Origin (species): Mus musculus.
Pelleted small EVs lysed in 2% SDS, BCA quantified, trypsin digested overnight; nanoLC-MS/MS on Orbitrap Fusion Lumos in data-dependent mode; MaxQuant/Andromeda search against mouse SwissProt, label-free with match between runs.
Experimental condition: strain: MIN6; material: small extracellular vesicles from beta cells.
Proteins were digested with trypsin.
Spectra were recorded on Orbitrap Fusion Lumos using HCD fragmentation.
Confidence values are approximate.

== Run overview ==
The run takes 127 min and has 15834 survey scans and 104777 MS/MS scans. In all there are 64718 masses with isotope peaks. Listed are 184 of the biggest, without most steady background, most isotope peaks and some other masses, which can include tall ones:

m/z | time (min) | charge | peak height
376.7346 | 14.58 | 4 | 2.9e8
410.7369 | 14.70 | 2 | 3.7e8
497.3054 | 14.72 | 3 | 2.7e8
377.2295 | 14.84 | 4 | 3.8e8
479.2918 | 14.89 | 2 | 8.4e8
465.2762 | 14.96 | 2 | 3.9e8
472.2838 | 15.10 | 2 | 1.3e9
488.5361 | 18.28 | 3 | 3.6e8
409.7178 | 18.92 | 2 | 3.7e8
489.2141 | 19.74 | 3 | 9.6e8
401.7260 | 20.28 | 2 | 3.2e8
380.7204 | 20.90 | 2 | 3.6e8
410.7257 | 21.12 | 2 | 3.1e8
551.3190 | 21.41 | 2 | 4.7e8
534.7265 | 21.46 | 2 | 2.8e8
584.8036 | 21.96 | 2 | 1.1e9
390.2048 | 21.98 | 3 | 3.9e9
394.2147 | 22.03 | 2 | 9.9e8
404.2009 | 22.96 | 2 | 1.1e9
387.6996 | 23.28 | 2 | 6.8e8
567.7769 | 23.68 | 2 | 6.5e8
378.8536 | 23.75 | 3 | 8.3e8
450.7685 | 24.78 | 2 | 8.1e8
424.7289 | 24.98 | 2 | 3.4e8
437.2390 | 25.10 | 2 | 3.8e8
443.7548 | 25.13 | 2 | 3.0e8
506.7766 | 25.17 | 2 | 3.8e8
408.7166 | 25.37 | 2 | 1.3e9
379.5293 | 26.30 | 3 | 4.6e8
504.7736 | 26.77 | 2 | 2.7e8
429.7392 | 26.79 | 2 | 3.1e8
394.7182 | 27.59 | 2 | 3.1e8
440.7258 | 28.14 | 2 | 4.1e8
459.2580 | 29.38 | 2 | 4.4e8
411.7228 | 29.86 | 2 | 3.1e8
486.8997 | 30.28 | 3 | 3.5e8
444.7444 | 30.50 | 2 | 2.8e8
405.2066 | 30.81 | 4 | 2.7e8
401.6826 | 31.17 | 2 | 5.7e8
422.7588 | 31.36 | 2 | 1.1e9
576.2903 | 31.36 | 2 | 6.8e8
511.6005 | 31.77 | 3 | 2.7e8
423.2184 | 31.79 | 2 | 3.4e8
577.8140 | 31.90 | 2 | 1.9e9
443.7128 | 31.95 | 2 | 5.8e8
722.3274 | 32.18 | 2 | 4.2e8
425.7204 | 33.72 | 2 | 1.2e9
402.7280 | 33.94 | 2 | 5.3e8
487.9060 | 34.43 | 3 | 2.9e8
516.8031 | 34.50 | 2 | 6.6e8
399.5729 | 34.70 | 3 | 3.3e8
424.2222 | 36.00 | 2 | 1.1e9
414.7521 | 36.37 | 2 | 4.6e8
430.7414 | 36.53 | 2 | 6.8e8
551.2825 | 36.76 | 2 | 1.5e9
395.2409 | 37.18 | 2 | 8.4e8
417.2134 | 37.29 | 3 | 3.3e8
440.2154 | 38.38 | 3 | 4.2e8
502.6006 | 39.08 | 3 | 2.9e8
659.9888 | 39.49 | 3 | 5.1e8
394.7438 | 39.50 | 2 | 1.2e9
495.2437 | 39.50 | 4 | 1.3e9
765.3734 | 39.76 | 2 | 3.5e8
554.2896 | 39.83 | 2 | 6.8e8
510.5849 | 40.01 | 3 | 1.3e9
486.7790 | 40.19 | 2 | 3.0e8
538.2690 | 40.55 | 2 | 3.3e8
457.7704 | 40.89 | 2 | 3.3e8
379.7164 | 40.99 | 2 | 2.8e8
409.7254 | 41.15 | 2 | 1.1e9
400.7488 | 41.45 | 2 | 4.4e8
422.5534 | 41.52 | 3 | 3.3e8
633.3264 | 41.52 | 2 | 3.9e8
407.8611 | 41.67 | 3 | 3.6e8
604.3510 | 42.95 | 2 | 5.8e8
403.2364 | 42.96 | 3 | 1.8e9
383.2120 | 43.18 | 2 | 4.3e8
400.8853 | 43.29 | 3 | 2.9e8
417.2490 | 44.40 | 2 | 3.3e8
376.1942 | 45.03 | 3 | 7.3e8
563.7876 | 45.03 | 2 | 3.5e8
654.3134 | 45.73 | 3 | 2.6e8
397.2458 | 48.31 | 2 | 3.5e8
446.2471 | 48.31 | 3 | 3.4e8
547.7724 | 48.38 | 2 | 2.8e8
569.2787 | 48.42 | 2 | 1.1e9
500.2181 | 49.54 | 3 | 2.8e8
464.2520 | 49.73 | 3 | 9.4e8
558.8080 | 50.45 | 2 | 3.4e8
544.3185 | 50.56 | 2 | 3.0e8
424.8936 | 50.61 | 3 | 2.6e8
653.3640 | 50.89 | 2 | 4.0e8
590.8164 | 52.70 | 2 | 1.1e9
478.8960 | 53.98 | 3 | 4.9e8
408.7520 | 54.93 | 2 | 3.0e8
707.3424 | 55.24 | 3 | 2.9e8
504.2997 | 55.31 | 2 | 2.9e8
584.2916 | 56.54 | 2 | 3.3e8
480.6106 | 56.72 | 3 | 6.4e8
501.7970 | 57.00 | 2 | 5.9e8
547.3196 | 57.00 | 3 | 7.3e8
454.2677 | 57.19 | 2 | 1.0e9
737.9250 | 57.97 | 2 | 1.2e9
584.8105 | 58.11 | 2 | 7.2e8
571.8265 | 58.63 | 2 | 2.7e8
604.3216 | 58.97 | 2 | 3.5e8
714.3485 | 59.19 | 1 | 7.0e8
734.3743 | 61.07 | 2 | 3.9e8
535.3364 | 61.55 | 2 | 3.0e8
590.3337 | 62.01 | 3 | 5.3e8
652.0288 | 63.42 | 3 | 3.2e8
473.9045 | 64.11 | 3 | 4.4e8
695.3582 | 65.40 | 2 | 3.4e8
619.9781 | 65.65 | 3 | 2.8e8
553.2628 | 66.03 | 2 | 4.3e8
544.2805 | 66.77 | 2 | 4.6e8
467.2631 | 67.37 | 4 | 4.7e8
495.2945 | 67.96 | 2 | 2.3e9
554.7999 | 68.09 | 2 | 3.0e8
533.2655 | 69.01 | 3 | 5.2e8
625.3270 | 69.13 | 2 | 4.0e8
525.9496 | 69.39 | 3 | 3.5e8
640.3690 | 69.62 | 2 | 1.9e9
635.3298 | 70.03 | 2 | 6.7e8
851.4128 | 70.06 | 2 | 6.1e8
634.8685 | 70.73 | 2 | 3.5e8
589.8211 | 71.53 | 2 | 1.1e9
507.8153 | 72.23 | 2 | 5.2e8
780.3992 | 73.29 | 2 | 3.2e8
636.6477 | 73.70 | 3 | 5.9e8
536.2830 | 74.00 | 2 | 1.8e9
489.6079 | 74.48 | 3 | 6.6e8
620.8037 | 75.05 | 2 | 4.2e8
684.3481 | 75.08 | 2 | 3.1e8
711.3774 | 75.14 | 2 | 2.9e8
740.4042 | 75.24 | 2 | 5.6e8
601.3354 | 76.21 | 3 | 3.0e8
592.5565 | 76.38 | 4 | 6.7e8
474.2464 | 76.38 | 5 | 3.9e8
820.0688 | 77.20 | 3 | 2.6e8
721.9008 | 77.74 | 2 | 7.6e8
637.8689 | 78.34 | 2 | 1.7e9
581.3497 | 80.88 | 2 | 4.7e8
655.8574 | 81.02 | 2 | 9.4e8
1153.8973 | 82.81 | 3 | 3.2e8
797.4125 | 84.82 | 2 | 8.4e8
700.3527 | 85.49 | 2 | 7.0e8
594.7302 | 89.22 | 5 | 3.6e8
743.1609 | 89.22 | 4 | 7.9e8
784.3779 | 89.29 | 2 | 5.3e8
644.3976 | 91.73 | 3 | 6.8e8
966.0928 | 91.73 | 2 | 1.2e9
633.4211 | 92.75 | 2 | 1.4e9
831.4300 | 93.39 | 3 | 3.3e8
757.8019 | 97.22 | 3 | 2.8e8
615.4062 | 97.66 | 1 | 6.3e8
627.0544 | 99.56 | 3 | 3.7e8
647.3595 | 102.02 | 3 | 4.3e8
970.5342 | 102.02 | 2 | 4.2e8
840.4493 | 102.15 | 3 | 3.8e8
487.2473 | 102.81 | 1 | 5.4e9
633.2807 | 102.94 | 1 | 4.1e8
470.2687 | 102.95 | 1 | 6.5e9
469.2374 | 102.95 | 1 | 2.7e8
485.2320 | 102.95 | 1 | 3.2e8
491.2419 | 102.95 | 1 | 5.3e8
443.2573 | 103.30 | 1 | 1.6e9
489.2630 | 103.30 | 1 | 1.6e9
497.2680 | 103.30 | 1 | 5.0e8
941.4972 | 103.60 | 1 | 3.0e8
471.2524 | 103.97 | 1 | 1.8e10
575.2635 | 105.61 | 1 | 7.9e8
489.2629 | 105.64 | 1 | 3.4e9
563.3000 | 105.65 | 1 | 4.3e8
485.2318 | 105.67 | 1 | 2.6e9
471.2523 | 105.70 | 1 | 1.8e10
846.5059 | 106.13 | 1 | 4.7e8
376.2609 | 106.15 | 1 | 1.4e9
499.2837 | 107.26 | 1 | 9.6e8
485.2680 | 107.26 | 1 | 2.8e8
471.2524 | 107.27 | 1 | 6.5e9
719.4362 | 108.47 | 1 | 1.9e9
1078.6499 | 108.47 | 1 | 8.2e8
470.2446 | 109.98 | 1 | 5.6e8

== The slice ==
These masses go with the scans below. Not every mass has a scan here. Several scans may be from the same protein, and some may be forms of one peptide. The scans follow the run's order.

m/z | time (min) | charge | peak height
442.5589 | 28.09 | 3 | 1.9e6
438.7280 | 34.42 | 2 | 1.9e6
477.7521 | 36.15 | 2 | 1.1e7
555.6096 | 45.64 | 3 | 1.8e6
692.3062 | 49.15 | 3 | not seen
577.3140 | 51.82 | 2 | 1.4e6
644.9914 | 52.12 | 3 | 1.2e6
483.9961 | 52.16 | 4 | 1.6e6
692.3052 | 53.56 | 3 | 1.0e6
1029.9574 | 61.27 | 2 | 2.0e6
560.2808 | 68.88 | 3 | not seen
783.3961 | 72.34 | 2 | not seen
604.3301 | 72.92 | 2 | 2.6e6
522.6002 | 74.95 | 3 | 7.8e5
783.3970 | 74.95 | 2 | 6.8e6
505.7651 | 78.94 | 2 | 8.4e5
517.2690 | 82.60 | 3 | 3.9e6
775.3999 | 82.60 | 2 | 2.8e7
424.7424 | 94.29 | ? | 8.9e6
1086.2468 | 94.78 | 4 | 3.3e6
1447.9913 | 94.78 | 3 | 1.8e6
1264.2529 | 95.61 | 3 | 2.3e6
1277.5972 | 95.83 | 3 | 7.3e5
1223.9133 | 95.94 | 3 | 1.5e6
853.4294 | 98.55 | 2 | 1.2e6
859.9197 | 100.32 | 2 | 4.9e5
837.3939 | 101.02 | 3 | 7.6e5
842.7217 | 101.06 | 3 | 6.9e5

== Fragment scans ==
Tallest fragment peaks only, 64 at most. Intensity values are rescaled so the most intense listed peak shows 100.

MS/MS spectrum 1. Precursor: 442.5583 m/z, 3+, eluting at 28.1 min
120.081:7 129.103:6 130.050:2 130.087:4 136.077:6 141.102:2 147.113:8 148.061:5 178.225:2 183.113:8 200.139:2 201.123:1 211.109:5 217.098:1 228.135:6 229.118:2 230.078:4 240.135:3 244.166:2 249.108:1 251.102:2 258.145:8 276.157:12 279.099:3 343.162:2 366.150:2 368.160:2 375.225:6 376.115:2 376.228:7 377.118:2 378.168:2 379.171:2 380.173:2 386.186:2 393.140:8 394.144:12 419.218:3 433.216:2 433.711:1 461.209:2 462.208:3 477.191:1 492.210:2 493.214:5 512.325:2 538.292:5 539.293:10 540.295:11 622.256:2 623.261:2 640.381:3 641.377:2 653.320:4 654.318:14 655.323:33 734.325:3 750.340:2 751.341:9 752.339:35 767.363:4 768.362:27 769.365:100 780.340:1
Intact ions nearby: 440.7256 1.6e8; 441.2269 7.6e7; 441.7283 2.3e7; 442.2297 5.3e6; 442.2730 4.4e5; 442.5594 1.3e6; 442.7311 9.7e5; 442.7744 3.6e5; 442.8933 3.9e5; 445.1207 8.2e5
Best match: EKYIHENYTK as its M+1 isotope (0.30)
From: Procollagen-lysine,2-oxoglutarate 5-dioxygenase 1 (Plod1, Q9R0E2), if the peptide is right
Labelled peaks:
- y5 iso1, 655.323
- y5, 654.318
- y1, 147.113
- b2, 258.145
- imm. Y, 136.077
- y1-H2O, 129.103
- b3^2, 211.109
- y1-NH3, 130.087
- b2-H2O, 240.135

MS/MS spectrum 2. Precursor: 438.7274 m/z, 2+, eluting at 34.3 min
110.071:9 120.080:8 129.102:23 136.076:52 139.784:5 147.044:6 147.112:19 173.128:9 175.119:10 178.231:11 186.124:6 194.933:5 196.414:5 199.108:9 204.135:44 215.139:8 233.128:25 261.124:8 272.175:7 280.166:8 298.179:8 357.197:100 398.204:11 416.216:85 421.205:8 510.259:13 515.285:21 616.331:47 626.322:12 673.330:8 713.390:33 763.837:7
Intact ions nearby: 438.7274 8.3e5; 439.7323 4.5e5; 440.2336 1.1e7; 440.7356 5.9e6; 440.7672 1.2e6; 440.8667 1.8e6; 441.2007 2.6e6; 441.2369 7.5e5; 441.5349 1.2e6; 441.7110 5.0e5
Best match: YPTVPDGK (0.99)
From: Procollagen-lysine,2-oxoglutarate 5-dioxygenase 1 (Plod1, Q9R0E2)
Labelled peaks:
- y7^2, 357.197
- y4, 416.216
- imm. Y, 136.076
- y6, 616.331
- y2, 204.135
- y7, 713.390
- a2, 233.128
- y1-H2O, 129.102
- y5, 515.285
- y1, 147.112
- internal PTVPD, 510.259
- y4-H2O, 398.204
- internal PT, 199.108
- internal PTV-H2O, 280.166
- b6, 673.330
- b2, 261.124
- internal PTV, 298.179
- y2-H2O, 186.124

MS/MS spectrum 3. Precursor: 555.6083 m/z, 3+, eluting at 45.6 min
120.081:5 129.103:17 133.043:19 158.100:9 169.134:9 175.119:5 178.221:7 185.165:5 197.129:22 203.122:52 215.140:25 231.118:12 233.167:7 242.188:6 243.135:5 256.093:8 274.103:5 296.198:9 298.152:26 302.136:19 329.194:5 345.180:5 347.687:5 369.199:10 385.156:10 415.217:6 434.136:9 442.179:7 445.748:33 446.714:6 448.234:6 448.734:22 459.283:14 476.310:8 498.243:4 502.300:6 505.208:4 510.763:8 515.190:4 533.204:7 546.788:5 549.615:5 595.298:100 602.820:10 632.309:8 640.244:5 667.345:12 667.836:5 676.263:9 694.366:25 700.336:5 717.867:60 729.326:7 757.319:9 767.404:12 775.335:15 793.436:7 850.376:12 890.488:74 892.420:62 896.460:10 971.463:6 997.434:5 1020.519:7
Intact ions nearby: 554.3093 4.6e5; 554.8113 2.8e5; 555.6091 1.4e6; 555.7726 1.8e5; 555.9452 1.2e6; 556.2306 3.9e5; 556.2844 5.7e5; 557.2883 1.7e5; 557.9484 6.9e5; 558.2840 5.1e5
Best match: ELC(+57.02)GSEVPVVPEHGR (0.99)
Labelled peaks:
- y5, 595.298
- y8, 890.488
- y8^2, 445.748
- y5^2, 298.152
- y6, 694.366
- a2, 215.140
- internal VP, 197.129
- imm. C(cam), 133.043
- b7, 775.335
- b3-H2O, 385.156
- y3, 369.199
- internal VP-CO, 169.134
- internal C(+57.02)GSE, 434.136
- internal VPV, 296.198
- b6, 676.263
- b7-H2O, 757.319
- internal GSE-H2O, 256.093
- y7, 793.436
- b4-H2O, 442.179
- b9, 971.463
- internal GSE, 274.103
- b2, 243.135
- y6^2, 347.687
- y1, 175.119
- y4, 498.243

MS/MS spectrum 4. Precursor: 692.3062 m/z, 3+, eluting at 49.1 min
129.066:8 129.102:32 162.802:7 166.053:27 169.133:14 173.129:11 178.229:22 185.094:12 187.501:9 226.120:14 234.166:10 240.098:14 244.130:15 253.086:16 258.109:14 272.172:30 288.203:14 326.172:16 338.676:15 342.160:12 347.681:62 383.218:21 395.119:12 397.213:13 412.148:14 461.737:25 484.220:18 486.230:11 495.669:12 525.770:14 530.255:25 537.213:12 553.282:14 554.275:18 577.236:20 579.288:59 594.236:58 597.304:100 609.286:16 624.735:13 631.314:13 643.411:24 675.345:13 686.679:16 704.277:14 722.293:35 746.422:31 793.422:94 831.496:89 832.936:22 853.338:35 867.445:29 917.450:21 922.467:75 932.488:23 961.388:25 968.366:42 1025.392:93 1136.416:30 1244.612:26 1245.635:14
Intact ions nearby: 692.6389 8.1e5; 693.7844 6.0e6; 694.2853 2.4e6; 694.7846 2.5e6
Best match: SGTHTLPVEQGDMQGHFSM(+15.99) (0.99)
Labelled peaks:
- b6, 597.304
- b8, 793.422
- y9, 1025.392
- b9, 922.467
- b7^2, 347.681
- b6-H2O, 579.288
- y5, 594.236
- y8, 968.366
- y6, 722.293
- y7, 853.338
- y10-NH3, 1136.416
- y1, 166.053
- b9^2, 461.737
- y9-CH4SO, 961.388
- b5, 484.220
- b11^2, 554.275
- y2, 253.086
- internal PVE, 326.172
- b7-H2O^2, 338.676
- b10^2, 525.770
- internal EQ, 258.109
- y6-H2O, 704.277
- internal EQ-H2O, 240.098
- b8^2, 397.213
- internal GHF, 342.160
- y4, 537.213

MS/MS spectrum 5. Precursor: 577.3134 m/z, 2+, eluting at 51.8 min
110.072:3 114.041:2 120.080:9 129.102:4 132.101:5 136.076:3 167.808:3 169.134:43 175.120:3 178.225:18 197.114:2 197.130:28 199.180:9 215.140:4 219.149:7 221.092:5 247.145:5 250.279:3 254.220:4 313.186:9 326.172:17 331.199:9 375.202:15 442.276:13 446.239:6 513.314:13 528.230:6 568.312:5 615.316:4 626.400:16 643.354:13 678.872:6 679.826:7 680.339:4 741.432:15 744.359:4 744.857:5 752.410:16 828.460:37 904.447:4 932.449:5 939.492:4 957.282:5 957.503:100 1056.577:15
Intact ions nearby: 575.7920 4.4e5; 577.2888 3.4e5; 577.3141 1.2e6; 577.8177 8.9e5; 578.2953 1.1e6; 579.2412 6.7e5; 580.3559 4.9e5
Best match: PVESDIAPVAR (0.99)
Labelled peaks:
- y9, 957.503
- a2, 169.134
- y8, 828.460
- b2, 197.130
- b3, 326.172
- y6, 626.400
- y10, 1056.577
- y7, 741.432
- y5, 513.314
- y4, 442.276
- b5, 528.230
- parent-H2O^2, 568.312
- y9-H2O, 939.492
- y1, 175.120

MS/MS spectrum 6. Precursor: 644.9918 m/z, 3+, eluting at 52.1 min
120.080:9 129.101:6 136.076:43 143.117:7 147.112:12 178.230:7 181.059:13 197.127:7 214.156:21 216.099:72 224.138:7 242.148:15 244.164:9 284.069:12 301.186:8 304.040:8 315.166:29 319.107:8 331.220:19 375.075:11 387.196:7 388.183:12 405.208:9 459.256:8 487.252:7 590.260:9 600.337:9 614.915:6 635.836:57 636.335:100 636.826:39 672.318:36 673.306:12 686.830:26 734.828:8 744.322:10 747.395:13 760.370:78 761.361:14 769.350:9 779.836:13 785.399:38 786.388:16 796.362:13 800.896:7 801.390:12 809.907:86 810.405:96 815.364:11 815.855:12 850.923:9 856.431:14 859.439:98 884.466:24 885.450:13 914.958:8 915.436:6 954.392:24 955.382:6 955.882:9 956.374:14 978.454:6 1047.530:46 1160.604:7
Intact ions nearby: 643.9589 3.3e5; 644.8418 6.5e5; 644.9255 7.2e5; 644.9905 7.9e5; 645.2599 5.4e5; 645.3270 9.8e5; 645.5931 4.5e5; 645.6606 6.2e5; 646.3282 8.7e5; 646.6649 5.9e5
Best match: SQVVFSAEEHIYPDRR (0.90)
From: Procollagen-lysine,2-oxoglutarate 5-dioxygenase 1 (Plod1, Q9R0E2)
Labelled peaks:
- y14^2, 859.439
- y13^2 iso1, 810.405
- y13^2, 809.907
- y12^2, 760.370
- b2, 216.099
- imm. Y, 136.076
- b3, 315.166
- y11^2, 686.830
- y2, 331.220
- y13-NH3^2, 801.390
- y14-NH3^2, 850.923
- imm. F, 120.080
- y15-NH3^2, 914.958
- y13-H2O^2, 800.896

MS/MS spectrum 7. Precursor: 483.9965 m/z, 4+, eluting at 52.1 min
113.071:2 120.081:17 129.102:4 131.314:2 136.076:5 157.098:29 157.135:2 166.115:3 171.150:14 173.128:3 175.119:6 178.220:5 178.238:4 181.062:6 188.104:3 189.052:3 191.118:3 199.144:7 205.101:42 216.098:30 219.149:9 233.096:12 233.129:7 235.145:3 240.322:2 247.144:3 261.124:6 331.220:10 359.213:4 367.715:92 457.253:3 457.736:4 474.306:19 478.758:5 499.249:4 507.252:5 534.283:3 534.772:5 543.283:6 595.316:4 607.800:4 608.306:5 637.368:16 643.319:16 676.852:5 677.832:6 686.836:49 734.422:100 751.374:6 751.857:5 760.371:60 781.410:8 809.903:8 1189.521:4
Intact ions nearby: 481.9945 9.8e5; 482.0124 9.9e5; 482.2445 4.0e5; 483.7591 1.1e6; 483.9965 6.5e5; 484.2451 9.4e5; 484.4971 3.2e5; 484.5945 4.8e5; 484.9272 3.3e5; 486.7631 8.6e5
Same neutral mass as scan 6, in a different charge state and at about the same time. Shared peaks include scan 6's b2, y2, y11^2, y12^2 and y13^2.
Best match: SQVVFSAEEHIYPDRR (0.99)
From: Procollagen-lysine,2-oxoglutarate 5-dioxygenase 1 (Plod1, Q9R0E2)
Labelled peaks:
- y12^2, 760.371
- y11^2, 686.836
- b2, 216.098
- imm. F, 120.081
- y10^2, 643.319
- y2, 331.220
- y13^2, 809.903
- y1, 175.119
- y8^2, 543.283
- y11-H2O^2, 677.832
- imm. Y, 136.076
- y12-NH3^2, 751.857
- y9^2 iso1, 608.306
- y12^3, 507.252
- y7^2, 478.758
- y9^2, 607.800
- a2, 188.104
- y2^2, 166.115

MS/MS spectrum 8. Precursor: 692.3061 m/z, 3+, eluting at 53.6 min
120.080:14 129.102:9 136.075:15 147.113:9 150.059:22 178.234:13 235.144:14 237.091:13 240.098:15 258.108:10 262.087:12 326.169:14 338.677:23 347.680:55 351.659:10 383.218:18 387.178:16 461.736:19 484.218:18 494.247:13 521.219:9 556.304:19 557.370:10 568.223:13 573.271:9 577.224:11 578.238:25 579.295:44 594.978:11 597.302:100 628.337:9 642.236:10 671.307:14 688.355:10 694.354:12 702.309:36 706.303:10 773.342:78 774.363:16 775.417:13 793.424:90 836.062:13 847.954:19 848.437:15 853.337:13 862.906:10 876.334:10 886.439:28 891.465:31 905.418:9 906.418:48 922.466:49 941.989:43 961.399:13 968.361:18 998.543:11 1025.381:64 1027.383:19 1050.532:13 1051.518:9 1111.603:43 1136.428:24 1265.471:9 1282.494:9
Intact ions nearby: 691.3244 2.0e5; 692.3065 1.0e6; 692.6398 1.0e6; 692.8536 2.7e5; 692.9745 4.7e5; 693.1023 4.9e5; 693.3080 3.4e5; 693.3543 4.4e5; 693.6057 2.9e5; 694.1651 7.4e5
Same precursor as scan 4, but 4 min later. A modification may sit on another residue here, which would move the fragments between the two sites. The peaks in common include that scan's b6, b7^2, b8, b9, b9^2, y7, y8 and y9.
Best match: SGTHTLPVEQGDM(+15.99)QGHFSM (0.99)
Labelled peaks:
- b6, 597.302
- b8, 793.424
- y9, 1025.381
- b7^2, 347.680
- b9, 922.466
- b6-H2O, 579.295
- y5, 578.238
- y10-NH3, 1136.428
- b7-H2O^2, 338.677
- y1, 150.059
- b9^2, 461.736
- y8, 968.361
- b5, 484.218
- internal EQ-H2O, 240.098
- internal PVE, 326.169
- imm. F, 120.080
- b10, 1050.532
- b8-H2O, 775.417
- y2, 237.091
- y7, 853.337
- y10-H2O^2, 568.223
- b7, 694.354
- y10^2, 577.224
- internal EQ, 258.108
- y6, 706.303
- y11, 1282.494
- y4, 521.219
- y11-NH3, 1265.471

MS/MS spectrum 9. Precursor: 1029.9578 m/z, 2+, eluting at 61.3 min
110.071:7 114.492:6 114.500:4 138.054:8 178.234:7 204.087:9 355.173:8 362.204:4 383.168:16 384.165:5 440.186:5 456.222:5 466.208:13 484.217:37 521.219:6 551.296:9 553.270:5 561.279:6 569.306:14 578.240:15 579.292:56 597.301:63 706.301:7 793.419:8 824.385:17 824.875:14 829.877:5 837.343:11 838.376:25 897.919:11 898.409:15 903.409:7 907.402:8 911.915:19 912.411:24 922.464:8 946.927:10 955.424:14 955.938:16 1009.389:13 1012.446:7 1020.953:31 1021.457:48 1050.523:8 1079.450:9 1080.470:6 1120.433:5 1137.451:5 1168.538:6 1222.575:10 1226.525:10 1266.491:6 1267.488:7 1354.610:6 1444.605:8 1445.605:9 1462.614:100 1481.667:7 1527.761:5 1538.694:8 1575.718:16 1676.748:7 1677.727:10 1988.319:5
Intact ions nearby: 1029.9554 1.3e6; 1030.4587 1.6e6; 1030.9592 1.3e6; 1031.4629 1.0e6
Against scan 8, the neutral mass is about 16.00 Da lighter. Recurring here: scan 8's b5, b6, b8, b9, b10, y4, y5 and y6. Shifted by that mass: that scan's y7 to 837.343, y9 to 1009.389, y11 to 1266.491.
Best match: SGTHTLPVEQGDMQGHFSM (0.99)
Labelled peaks:
- y13, 1462.614
- b6, 597.301
- b6-H2O, 579.292
- parent-H2O^2 iso1, 1021.457
- b5, 484.217
- parent-H2O^2, 1020.953
- b16^2, 838.376
- b17^2 iso1, 912.411
- b17^2, 911.915
- b4, 383.168
- y16-H2O^2, 898.409
- y5, 578.240
- a6, 569.306
- b18^2, 955.424
- b5-H2O, 466.208
- y9, 1009.389
- y7, 837.343
- b18-NH3^2, 946.927
- b12, 1222.575
- y13-H2O iso1, 1445.605
- b9, 922.464
- b15, 1538.694
- y16^2, 907.402
- b10, 1050.523
- y13-H2O, 1444.605
- b8, 793.419
- a4, 355.173
- y15, 1676.748
- b17-NH3^2, 903.409
- imm. H, 110.071
- b14, 1481.667
- y6, 706.301
- y11 iso1, 1267.488
- y11, 1266.491
- y4, 521.219
- y10-NH3, 1120.433
- y10, 1137.451
- b16-NH3^2, 829.877
- a5, 456.222

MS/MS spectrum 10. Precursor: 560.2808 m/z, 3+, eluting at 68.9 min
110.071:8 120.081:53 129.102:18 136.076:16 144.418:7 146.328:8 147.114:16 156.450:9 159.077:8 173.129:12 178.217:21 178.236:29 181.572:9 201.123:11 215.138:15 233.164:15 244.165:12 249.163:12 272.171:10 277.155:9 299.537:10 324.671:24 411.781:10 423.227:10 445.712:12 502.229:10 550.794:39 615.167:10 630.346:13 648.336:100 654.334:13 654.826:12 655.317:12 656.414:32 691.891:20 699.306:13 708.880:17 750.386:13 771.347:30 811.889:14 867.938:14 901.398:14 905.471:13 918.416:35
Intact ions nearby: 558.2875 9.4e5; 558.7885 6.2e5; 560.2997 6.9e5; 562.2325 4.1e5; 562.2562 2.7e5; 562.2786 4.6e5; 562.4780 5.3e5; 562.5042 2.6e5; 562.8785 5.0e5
Best match: QVHYNEFIPQFEK (0.75)
From: Tubulin--tyrosine ligase-like protein 12 (Ttll12, Q3UDE2), if the peptide is right
Labelled peaks:
- y5, 648.336
- imm. F, 120.081
- b7, 918.416
- b6, 771.347
- y5^2, 324.671
- y1-H2O, 129.102
- y1, 147.114
- imm. Y, 136.076
- b7-NH3, 901.398
- internal PQFE, 502.229
- y3, 423.227
- imm. H, 110.071

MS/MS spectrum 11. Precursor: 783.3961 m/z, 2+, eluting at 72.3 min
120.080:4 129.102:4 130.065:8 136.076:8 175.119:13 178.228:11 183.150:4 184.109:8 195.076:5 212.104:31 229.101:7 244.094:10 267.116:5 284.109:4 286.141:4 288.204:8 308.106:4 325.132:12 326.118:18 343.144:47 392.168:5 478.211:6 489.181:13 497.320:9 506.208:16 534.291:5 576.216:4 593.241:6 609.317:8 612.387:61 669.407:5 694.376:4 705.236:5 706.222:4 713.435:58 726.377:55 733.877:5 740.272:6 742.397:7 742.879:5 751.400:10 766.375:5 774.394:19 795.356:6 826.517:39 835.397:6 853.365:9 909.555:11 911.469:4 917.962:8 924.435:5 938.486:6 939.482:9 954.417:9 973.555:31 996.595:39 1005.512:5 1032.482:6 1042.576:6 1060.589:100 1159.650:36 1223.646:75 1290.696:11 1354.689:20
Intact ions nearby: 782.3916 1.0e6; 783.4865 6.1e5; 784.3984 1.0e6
Best match: NPMYSM(+15.99)ITPNILR (0.99)
Labelled peaks:
- y9, 1060.589
- y10, 1223.646
- y5, 612.387
- y6, 713.435
- y12^2, 726.377
- b3, 343.144
- y7, 826.517
- y10-CH4SO, 1159.650
- b2, 212.104
- y8, 973.555
- y11, 1354.689
- parent-H2O^2, 774.394
- b3-NH3, 326.118
- b4, 506.208
- b4-NH3, 489.181
- y1, 175.119
- b3-H2O, 325.132
- y11-CH4SO, 1290.696
- y8-CH4SO, 909.555
- parent-CH4SO^2, 751.400
- y4-H2O, 497.320
- b8, 954.417
- b7, 853.365
- y2, 288.204
- a2, 184.109
- imm. Y, 136.076
- internal PM, 229.101
- y9-H2O, 1042.576
- b6, 740.272
- b5, 593.241
- a4, 478.211
- internal PMY, 392.168
- b2-NH3, 195.076
- y12-CH4SO^2, 694.376
- b5-NH3, 576.216

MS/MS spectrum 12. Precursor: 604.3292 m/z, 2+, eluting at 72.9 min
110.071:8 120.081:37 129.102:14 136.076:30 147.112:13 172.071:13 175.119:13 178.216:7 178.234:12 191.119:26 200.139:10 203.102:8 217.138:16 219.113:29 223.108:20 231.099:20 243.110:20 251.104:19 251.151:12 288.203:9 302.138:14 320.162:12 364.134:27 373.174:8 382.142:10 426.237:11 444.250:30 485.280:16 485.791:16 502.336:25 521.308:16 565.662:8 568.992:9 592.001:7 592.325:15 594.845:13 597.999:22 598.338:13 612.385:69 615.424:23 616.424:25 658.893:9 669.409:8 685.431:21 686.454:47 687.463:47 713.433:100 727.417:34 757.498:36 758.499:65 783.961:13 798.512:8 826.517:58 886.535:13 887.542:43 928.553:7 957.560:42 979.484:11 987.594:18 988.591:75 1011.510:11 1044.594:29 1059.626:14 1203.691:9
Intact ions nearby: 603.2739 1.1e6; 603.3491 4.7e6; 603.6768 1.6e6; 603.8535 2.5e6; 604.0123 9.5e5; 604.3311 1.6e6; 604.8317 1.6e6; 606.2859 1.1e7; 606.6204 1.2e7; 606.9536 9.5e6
Against scan 11, this peptide measures about 358.13 Da lighter. Shared peaks include scan 11's y1, y2, y5, y6 and y7. Moved by the same mass: scan 11's b6 to 382.142 (b3 here).
Best match: YSMITPNILR (0.99)
Labelled peaks:
- y6, 713.433
- y5, 612.385
- y7, 826.517
- y8, 957.560
- imm. Y, 136.076
- y9, 1044.594
- b3-H2O, 364.134
- a2, 223.108
- b2, 251.104
- y1, 175.119
- internal ITPN, 426.237
- b3, 382.142
- y2, 288.203

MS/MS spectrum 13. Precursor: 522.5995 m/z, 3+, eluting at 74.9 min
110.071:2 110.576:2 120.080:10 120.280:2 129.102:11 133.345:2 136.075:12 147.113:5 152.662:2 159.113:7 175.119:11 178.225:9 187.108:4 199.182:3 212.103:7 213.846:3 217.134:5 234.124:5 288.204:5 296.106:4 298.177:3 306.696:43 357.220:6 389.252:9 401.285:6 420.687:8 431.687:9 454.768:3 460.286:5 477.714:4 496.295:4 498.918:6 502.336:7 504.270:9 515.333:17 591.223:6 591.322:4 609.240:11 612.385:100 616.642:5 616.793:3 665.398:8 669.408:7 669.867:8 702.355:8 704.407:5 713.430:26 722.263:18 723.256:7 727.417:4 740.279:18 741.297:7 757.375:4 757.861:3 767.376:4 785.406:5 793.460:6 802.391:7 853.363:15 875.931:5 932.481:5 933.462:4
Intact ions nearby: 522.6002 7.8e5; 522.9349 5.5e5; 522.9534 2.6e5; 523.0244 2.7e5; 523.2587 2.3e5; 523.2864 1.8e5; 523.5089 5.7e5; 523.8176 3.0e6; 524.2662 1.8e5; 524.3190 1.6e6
Same neutral mass as scan 11, in a different charge state, but 3 min later. A modification may sit on another residue here, which would move the fragments between the two sites. Shared peaks include scan 11's b2, b6, b7, y1, y2, y5 and y6.
Best match: NPM(+15.99)YSMITPNILR (0.90); NPMYSM(+15.99)ITPNILR (0.05)
Labelled peaks under the best match:
- y5, 612.385
- y5^2, 306.696
- y6, 713.430
- b6, 740.279
- b6-H2O, 722.263
- y4, 515.333
- b7, 853.363
- imm. Y, 136.075
- b5, 609.240
- y1, 175.119
- b2, 212.103
- b6-NH3, 723.256
- y6^2, 357.220
- y3, 401.285
- b5-H2O, 591.223
- y2, 288.204
- y5-NH3^2, 298.177

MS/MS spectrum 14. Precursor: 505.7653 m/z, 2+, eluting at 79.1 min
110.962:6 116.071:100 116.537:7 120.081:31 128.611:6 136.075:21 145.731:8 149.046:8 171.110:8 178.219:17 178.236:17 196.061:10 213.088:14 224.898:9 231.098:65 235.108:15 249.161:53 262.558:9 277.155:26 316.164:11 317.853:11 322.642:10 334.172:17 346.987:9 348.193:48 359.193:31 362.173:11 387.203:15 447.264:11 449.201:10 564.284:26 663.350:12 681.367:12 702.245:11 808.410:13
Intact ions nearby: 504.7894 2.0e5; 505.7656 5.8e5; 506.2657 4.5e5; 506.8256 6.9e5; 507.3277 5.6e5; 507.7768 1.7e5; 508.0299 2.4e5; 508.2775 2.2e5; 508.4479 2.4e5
Best match: YIAVSFVDP (0.99)
From: Procollagen-lysine,2-oxoglutarate 5-dioxygenase 1 (Plod1, Q9R0E2)
Labelled peaks:
- y1, 116.071
- y2, 231.098
- a2, 249.161
- b3, 348.193
- imm. F, 120.081
- b2, 277.155
- imm. Y, 136.075
- internal SF, 235.108
- y2-H2O, 213.088
- b6-H2O, 663.350
- b6, 681.367
- internal FVD, 362.173
- b4, 447.264

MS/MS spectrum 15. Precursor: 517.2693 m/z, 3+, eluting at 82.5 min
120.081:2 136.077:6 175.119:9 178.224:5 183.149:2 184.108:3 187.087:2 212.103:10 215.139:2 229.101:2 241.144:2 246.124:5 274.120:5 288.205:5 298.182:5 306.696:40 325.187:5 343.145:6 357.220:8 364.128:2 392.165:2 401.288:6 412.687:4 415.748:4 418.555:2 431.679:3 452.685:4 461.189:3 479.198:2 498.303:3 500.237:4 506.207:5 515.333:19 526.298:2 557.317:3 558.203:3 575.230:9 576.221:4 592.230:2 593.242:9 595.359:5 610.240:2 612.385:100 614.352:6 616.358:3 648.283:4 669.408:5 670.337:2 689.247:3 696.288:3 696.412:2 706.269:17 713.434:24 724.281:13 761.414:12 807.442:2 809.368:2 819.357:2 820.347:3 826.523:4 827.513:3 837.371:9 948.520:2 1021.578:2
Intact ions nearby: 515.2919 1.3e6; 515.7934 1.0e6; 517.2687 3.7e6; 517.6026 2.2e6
Compared with scan 13, this peptide measures about 15.99 Da lighter. Recurring here: scan 13's y1, y2, y3, y4, y5, y5^2, y6 and y6^2. Shifted by that mass: scan 13's b5 to 593.242, b6 to 724.281, b7 to 837.371.
Best match: NPMYSMITPNILR (0.98)
Labelled peaks:
- y5, 612.385
- y5^2, 306.696
- y6, 713.434
- y4, 515.333
- b6-H2O, 706.269
- b6, 724.281
- b2, 212.103
- b7, 837.371
- b5, 593.242
- b5-H2O, 575.230
- y1, 175.119
- y6^2, 357.220
- y3, 401.288
- b3, 343.145
- imm. Y, 136.077
- y5-NH3, 595.359
- y5-NH3^2, 298.182
- y2, 288.205
- b4, 506.207
- internal PNI, 325.187
- y7, 826.523
- a6, 696.288
- y4-NH3, 498.303
- b7-NH3, 820.347
- a2, 184.108
- internal PMY, 392.165
- internal PM, 229.101
- internal PMYS, 479.198
- internal PMYSM, 610.240
- a7, 809.368
- internal IT, 215.139
- y6-NH3, 696.412
- b7-H2O, 819.357

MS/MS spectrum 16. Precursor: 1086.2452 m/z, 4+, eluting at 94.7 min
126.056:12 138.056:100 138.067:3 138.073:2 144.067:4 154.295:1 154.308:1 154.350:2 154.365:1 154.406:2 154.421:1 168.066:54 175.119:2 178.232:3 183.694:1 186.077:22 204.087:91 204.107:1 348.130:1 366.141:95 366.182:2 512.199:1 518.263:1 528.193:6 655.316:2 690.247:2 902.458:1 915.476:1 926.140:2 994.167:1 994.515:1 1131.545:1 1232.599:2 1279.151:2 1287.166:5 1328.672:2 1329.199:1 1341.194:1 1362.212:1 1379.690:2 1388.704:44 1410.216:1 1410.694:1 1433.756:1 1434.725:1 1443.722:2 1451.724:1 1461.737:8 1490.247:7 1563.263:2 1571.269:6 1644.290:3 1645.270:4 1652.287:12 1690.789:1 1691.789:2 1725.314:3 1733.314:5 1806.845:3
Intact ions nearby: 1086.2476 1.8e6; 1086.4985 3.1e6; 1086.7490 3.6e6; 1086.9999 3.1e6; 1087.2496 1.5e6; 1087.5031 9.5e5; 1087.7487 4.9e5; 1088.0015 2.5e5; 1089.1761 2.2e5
Best match: VTQN(+1768.64)LTLIEESLTSEFIHDIDR (0.90)
Labelled peaks:
- HexNAc fragment, 138.056
- HexHexNAc, 366.141
- HexNAc, 204.087
- HexNAc-2H2O, 168.066
- Y1^2, 1388.704
- HexNAc-H2O, 186.077
- Y4^2, 1652.287
- Y1+Fuc^2, 1461.737
- Y2^2, 1490.247
- Y3^2, 1571.269
- Hex2HexNAc, 528.193
- Y0^2, 1287.166
- Y5^2, 1733.314
- HexNAc fragment, 144.067
- Y1^3, 926.140
- y5, 655.316
- y11-NH3, 1328.672
- y10, 1232.599
- Y2+Fuc^2, 1563.263
- internal IHD, 366.182
- y1, 175.119
- y14 iso1, 1691.789
- y4, 518.263
- y14, 1690.789
- HexHexNAcFuc, 512.199
- y15^2, 902.458
- y7, 915.476
- y9, 1131.545

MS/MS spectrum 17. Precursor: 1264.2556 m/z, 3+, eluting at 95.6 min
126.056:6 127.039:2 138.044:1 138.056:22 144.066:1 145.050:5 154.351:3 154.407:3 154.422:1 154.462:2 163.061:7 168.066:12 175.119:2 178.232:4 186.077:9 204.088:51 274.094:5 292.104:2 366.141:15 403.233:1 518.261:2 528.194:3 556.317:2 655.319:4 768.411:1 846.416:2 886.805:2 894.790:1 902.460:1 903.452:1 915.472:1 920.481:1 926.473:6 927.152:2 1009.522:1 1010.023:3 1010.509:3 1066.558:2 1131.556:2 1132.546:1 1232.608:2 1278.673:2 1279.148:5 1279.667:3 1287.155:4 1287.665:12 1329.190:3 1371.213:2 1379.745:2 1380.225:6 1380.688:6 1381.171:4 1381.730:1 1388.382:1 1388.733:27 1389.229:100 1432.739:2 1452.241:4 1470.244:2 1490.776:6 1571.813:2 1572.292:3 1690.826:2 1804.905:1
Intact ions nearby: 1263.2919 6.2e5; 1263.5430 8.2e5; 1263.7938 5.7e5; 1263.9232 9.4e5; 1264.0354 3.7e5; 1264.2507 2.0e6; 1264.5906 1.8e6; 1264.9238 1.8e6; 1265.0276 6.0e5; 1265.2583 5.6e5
Best match: unknown

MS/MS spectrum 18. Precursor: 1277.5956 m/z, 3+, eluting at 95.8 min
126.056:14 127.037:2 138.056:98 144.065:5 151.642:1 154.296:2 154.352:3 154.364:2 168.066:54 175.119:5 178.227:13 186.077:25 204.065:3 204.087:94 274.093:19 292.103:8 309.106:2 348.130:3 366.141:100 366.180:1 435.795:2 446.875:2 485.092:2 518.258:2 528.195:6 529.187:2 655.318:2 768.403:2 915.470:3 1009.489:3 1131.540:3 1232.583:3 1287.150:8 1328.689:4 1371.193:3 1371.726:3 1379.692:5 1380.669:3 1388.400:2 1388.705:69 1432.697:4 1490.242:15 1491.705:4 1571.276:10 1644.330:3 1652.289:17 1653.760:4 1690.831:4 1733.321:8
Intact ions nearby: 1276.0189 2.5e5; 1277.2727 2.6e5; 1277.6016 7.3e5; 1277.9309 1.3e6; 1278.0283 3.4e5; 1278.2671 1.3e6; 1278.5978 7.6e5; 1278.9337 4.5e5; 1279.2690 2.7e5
Best match: VTQNLTLIEESLTSEFIHDIDR with an N-glycan of about 1257 Da, composition not settled (0.90)
Labelled peaks:
- HexHexNAc, 366.141
- HexNAc fragment, 138.056
- HexNAc, 204.087
- Y1^2, 1388.705
- HexNAc-2H2O, 168.066
- HexNAc-H2O, 186.077
- Y4^2, 1652.289
- Y2^2, 1490.242
- Y3^2, 1571.276
- Y5^2, 1733.321
- Y0^2, 1287.150
- Hex2HexNAc, 528.195
- y1, 175.119
- HexNAc fragment, 144.065
- y12, 1432.697
- y9, 1131.540
- y10, 1232.583
- y7, 915.470
- y17^2, 1009.489
- y4, 518.258
- y6, 768.403
- y5, 655.318

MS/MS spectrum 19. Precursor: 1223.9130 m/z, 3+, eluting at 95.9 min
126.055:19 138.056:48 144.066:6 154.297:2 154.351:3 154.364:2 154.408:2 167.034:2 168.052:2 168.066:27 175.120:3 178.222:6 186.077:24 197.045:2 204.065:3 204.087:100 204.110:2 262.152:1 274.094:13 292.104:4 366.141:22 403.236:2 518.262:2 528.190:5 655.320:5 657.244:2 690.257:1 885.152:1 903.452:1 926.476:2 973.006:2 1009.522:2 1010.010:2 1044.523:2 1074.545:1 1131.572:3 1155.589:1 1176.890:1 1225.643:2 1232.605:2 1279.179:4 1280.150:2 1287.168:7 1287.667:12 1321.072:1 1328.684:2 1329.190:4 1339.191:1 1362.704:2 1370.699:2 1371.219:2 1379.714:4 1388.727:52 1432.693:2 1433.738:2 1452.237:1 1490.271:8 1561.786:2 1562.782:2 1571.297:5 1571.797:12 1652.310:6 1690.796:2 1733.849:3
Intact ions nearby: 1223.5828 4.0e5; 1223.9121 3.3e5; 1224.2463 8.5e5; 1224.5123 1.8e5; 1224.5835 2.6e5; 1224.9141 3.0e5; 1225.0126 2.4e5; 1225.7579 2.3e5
Best match: VTQNLTLIEESLTSEFIHDIDR plus an N-glycan near 1095 Da; its composition is open, taking the precursor as the M+1 isotope peak (0.90)
Labelled peaks:
- HexNAc, 204.087
- HexNAc fragment, 138.056
- HexNAc-2H2O, 168.066
- HexNAc-H2O, 186.077
- HexHexNAc, 366.141
- Y0^2 iso1, 1287.667
- Y0^2, 1287.168
- HexNAc fragment, 144.066
- Y4^2, 1652.310
- Hex2HexNAc, 528.190
- y5, 655.320
- y1, 175.120
- y4, 518.262
- y14, 1690.796
- y17^2, 1009.522
- y10, 1232.605
- y3, 403.236
- y12, 1432.693
- y8, 1044.523

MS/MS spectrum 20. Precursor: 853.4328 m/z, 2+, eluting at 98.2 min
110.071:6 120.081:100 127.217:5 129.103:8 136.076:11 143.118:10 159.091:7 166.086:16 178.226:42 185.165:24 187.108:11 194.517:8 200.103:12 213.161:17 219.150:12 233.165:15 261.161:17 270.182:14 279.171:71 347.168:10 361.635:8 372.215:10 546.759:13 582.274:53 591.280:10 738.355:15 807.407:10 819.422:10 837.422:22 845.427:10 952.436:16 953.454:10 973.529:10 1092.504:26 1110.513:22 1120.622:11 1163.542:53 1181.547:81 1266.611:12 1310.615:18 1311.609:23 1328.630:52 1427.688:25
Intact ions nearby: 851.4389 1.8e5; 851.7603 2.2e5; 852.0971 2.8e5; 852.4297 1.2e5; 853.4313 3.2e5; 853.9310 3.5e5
Best match: FLYGEQVDGTAFVIF (0.99)
Labelled peaks:
- imm. F, 120.081
- b11, 1181.547
- y2, 279.171
- b11-H2O, 1163.542
- b12, 1328.630
- b10-H2O, 1092.504
- b13, 1427.688
- internal VI-CO, 185.165
- b12-NH3, 1311.609
- b7, 837.422
- b10, 1110.513
- b12-H2O, 1310.615
- internal VI, 213.161
- b2, 261.161
- b8, 952.436
- y1, 166.086
- b6, 738.355
- a2, 233.165
- imm. Y, 136.076

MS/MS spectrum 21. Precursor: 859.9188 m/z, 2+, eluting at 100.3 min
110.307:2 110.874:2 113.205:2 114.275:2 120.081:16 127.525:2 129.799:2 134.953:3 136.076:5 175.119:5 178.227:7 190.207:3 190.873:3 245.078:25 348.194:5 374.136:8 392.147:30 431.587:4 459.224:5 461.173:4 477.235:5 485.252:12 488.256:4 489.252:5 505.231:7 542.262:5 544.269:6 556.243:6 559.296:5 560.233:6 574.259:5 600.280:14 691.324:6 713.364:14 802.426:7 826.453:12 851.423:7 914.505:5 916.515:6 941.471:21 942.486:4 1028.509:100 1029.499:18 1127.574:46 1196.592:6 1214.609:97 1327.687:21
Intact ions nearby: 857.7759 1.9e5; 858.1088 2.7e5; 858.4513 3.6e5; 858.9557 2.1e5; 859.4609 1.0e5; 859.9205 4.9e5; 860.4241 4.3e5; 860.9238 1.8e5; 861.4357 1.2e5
Best match: EDFLSVSDIIDYFR (0.99)
From: Lymphocyte cytosolic protein 2 (Lcp2, Q60787)
Labelled peaks:
- y8, 1028.509
- y10, 1214.609
- y9, 1127.574
- b3, 392.147
- b2, 245.078
- y11, 1327.687
- y7, 941.471
- imm. F, 120.081
- y4, 600.280
- y5, 713.364
- y6, 826.453
- y3, 485.252
- b3-H2O, 374.136
- b4, 505.231
- y10-H2O, 1196.592
- y1, 175.119
- internal FLS, 348.194
- imm. Y, 136.076
- a4, 477.235

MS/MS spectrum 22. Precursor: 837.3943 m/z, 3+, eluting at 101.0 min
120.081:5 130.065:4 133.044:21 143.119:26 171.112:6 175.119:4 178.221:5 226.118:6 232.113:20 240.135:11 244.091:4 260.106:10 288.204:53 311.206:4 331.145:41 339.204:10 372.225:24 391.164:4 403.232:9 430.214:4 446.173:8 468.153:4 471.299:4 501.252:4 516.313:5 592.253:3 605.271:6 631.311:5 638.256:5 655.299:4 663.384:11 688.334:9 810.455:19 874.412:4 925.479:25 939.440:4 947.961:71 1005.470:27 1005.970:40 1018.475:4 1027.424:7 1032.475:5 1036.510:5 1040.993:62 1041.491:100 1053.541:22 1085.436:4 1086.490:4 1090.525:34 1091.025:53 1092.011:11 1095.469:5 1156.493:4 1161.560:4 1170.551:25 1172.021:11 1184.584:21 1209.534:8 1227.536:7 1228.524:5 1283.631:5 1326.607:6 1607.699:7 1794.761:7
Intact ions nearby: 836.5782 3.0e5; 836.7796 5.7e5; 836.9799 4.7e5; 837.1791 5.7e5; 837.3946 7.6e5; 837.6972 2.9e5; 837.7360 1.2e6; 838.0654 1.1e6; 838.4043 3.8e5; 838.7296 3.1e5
Best match: GIC(+57.02)VADPYEVTVMQDFFIDLR with a sodium ion in place of a proton (+21.982 Da) (unlocalised) (0.90)
Labelled peaks:
- y17^2 iso1, 1041.491
- y15^2, 947.961
- y17^2, 1040.993
- y2, 288.204
- y18^2 iso1, 1091.025
- b3, 331.145
- y16^2 iso1, 1005.970
- y18^2, 1090.525
- y16^2, 1005.470
- a2, 143.119
- y19^2, 1170.551
- y7, 925.479
- y8, 1053.541
- y9, 1184.584
- imm. C(cam), 133.044
- internal C(+57.02)V-CO, 232.113
- y6, 810.455
- y5, 663.384
- internal C(+57.02)V, 260.106
- y3, 403.232
- b11-H2O, 1209.534
- internal C(+57.02)VAD, 446.173
- b11, 1227.536
- b9, 1027.424
- b2, 171.112
- b12, 1326.607
- y4, 516.313
- y17-NH3^2, 1032.475
- y8-NH3, 1036.510
- imm. F, 120.081
- y1, 175.119
- b5, 501.252
- b4, 430.214
- y15-NH3^2, 939.440
- internal QDF, 391.164
- internal QD, 244.091

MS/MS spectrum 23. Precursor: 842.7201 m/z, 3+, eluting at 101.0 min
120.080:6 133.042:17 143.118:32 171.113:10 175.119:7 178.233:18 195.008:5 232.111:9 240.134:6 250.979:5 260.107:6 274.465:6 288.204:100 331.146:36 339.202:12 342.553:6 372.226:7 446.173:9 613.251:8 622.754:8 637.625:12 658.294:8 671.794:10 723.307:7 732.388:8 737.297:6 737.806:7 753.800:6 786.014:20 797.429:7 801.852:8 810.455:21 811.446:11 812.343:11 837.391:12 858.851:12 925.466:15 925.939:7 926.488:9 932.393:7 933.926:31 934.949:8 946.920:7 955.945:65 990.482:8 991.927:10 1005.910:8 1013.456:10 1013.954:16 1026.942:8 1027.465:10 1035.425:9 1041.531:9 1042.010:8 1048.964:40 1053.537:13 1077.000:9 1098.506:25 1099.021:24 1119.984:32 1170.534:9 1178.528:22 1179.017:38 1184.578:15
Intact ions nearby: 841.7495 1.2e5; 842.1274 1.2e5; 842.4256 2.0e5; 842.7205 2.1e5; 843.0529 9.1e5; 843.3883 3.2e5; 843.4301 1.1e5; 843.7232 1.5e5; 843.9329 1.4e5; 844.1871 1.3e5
Relative to scan 22, this peptide measures about 15.98 Da heavier. Shared peaks include that scan's b2, b3, y1, y2, y6, y8 and y9. Shifted by that mass, divided by the ion's charge: that scan's y15^2 to 955.945, y16^2 to 1013.456, y17^2 to 1048.964, y18^2 to 1098.506, y19^2 to 1178.528.
Best match: GIC(+57.02)VADPYEVTVMQDFFIDLR with a calcium ion in place of two protons (+37.947 Da); the site is not settled (0.90)
Labelled peaks:
- y2, 288.204
- y15^2, 955.945
- y17^2, 1048.964
- b3, 331.146
- a2, 143.118
- y18^2, 1098.506
- y19^2, 1178.528
- y6, 810.455
- y19^3, 786.014
- imm. C(cam), 133.042
- y16^2 iso1, 1013.954
- y9, 1184.578
- y8, 1053.537
- y16^2, 1013.456
- b2, 171.113
- internal C(+57.02)V-CO, 232.111
- internal C(+57.02)VAD, 446.173
- y1, 175.119
- internal C(+57.02)V, 260.107
- imm. F, 120.080

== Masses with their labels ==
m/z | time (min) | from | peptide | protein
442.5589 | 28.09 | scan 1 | EKYIHENYTK as its M+1 isotope (only a guess) | Plod1, if the peptide is right
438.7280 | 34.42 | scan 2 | YPTVPDGK | Plod1
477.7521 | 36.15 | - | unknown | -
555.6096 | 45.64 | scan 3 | ELC(+57.02)GSEVPVVPEHGR | -
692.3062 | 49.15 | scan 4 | SGTHTLPVEQGDMQGHFSM(+15.99) | -
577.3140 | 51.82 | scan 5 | PVESDIAPVAR | -
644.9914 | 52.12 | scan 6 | SQVVFSAEEHIYPDRR | Plod1
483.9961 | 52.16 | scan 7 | SQVVFSAEEHIYPDRR | Plod1
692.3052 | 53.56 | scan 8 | SGTHTLPVEQGDM(+15.99)QGHFSM | -
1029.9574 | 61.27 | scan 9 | SGTHTLPVEQGDMQGHFSM | -
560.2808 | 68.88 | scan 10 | QVHYNEFIPQFEK (uncertain) | Ttll12, if the peptide is right
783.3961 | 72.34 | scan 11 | NPMYSM(+15.99)ITPNILR | -
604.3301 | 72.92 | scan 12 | YSMITPNILR | -
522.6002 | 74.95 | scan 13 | NPM(+15.99)YSMITPNILR (site uncertain) | -
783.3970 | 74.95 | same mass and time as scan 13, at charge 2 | NPM(+15.99)YSMITPNILR (site uncertain) | -
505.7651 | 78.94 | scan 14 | YIAVSFVDP | Plod1
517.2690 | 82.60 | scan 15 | NPMYSMITPNILR | -
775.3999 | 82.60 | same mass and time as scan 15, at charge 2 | NPMYSMITPNILR | -
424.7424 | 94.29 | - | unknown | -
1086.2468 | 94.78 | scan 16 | VTQN(+1768.64)LTLIEESLTSEFIHDIDR | -
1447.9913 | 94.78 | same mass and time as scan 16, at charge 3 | VTQN(+1768.64)LTLIEESLTSEFIHDIDR | -
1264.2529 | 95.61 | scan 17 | unknown | -
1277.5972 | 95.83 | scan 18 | VTQNLTLIEESLTSEFIHDIDR, glycosylated (about 1257 Da of glycan, composition uncertain) | -
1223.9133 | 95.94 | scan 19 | VTQNLTLIEESLTSEFIHDIDR, glycosylated (about 1095 Da of glycan, composition uncertain), taking the precursor as the M+1 isotope peak | -
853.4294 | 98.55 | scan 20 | FLYGEQVDGTAFVIF | -
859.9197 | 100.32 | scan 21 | EDFLSVSDIIDYFR | Lcp2
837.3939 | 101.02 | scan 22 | GIC(+57.02)VADPYEVTVMQDFFIDLR, carrying a sodium ion in place of a proton (+21.982 Da) at an undetermined site | -
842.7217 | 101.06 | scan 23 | GIC(+57.02)VADPYEVTVMQDFFIDLR plus a calcium ion in place of two protons (+37.947 Da), site not determined | -

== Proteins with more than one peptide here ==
- Scans 2, 6, 7 and 14: 3 peptides of Procollagen-lysine,2-oxoglutarate 5-dioxygenase 1 (Plod1, Q9R0E2). These scans cover residues 123-138, 143-150 and 720-728 of its 728 residues. Scan 1 may belong here too.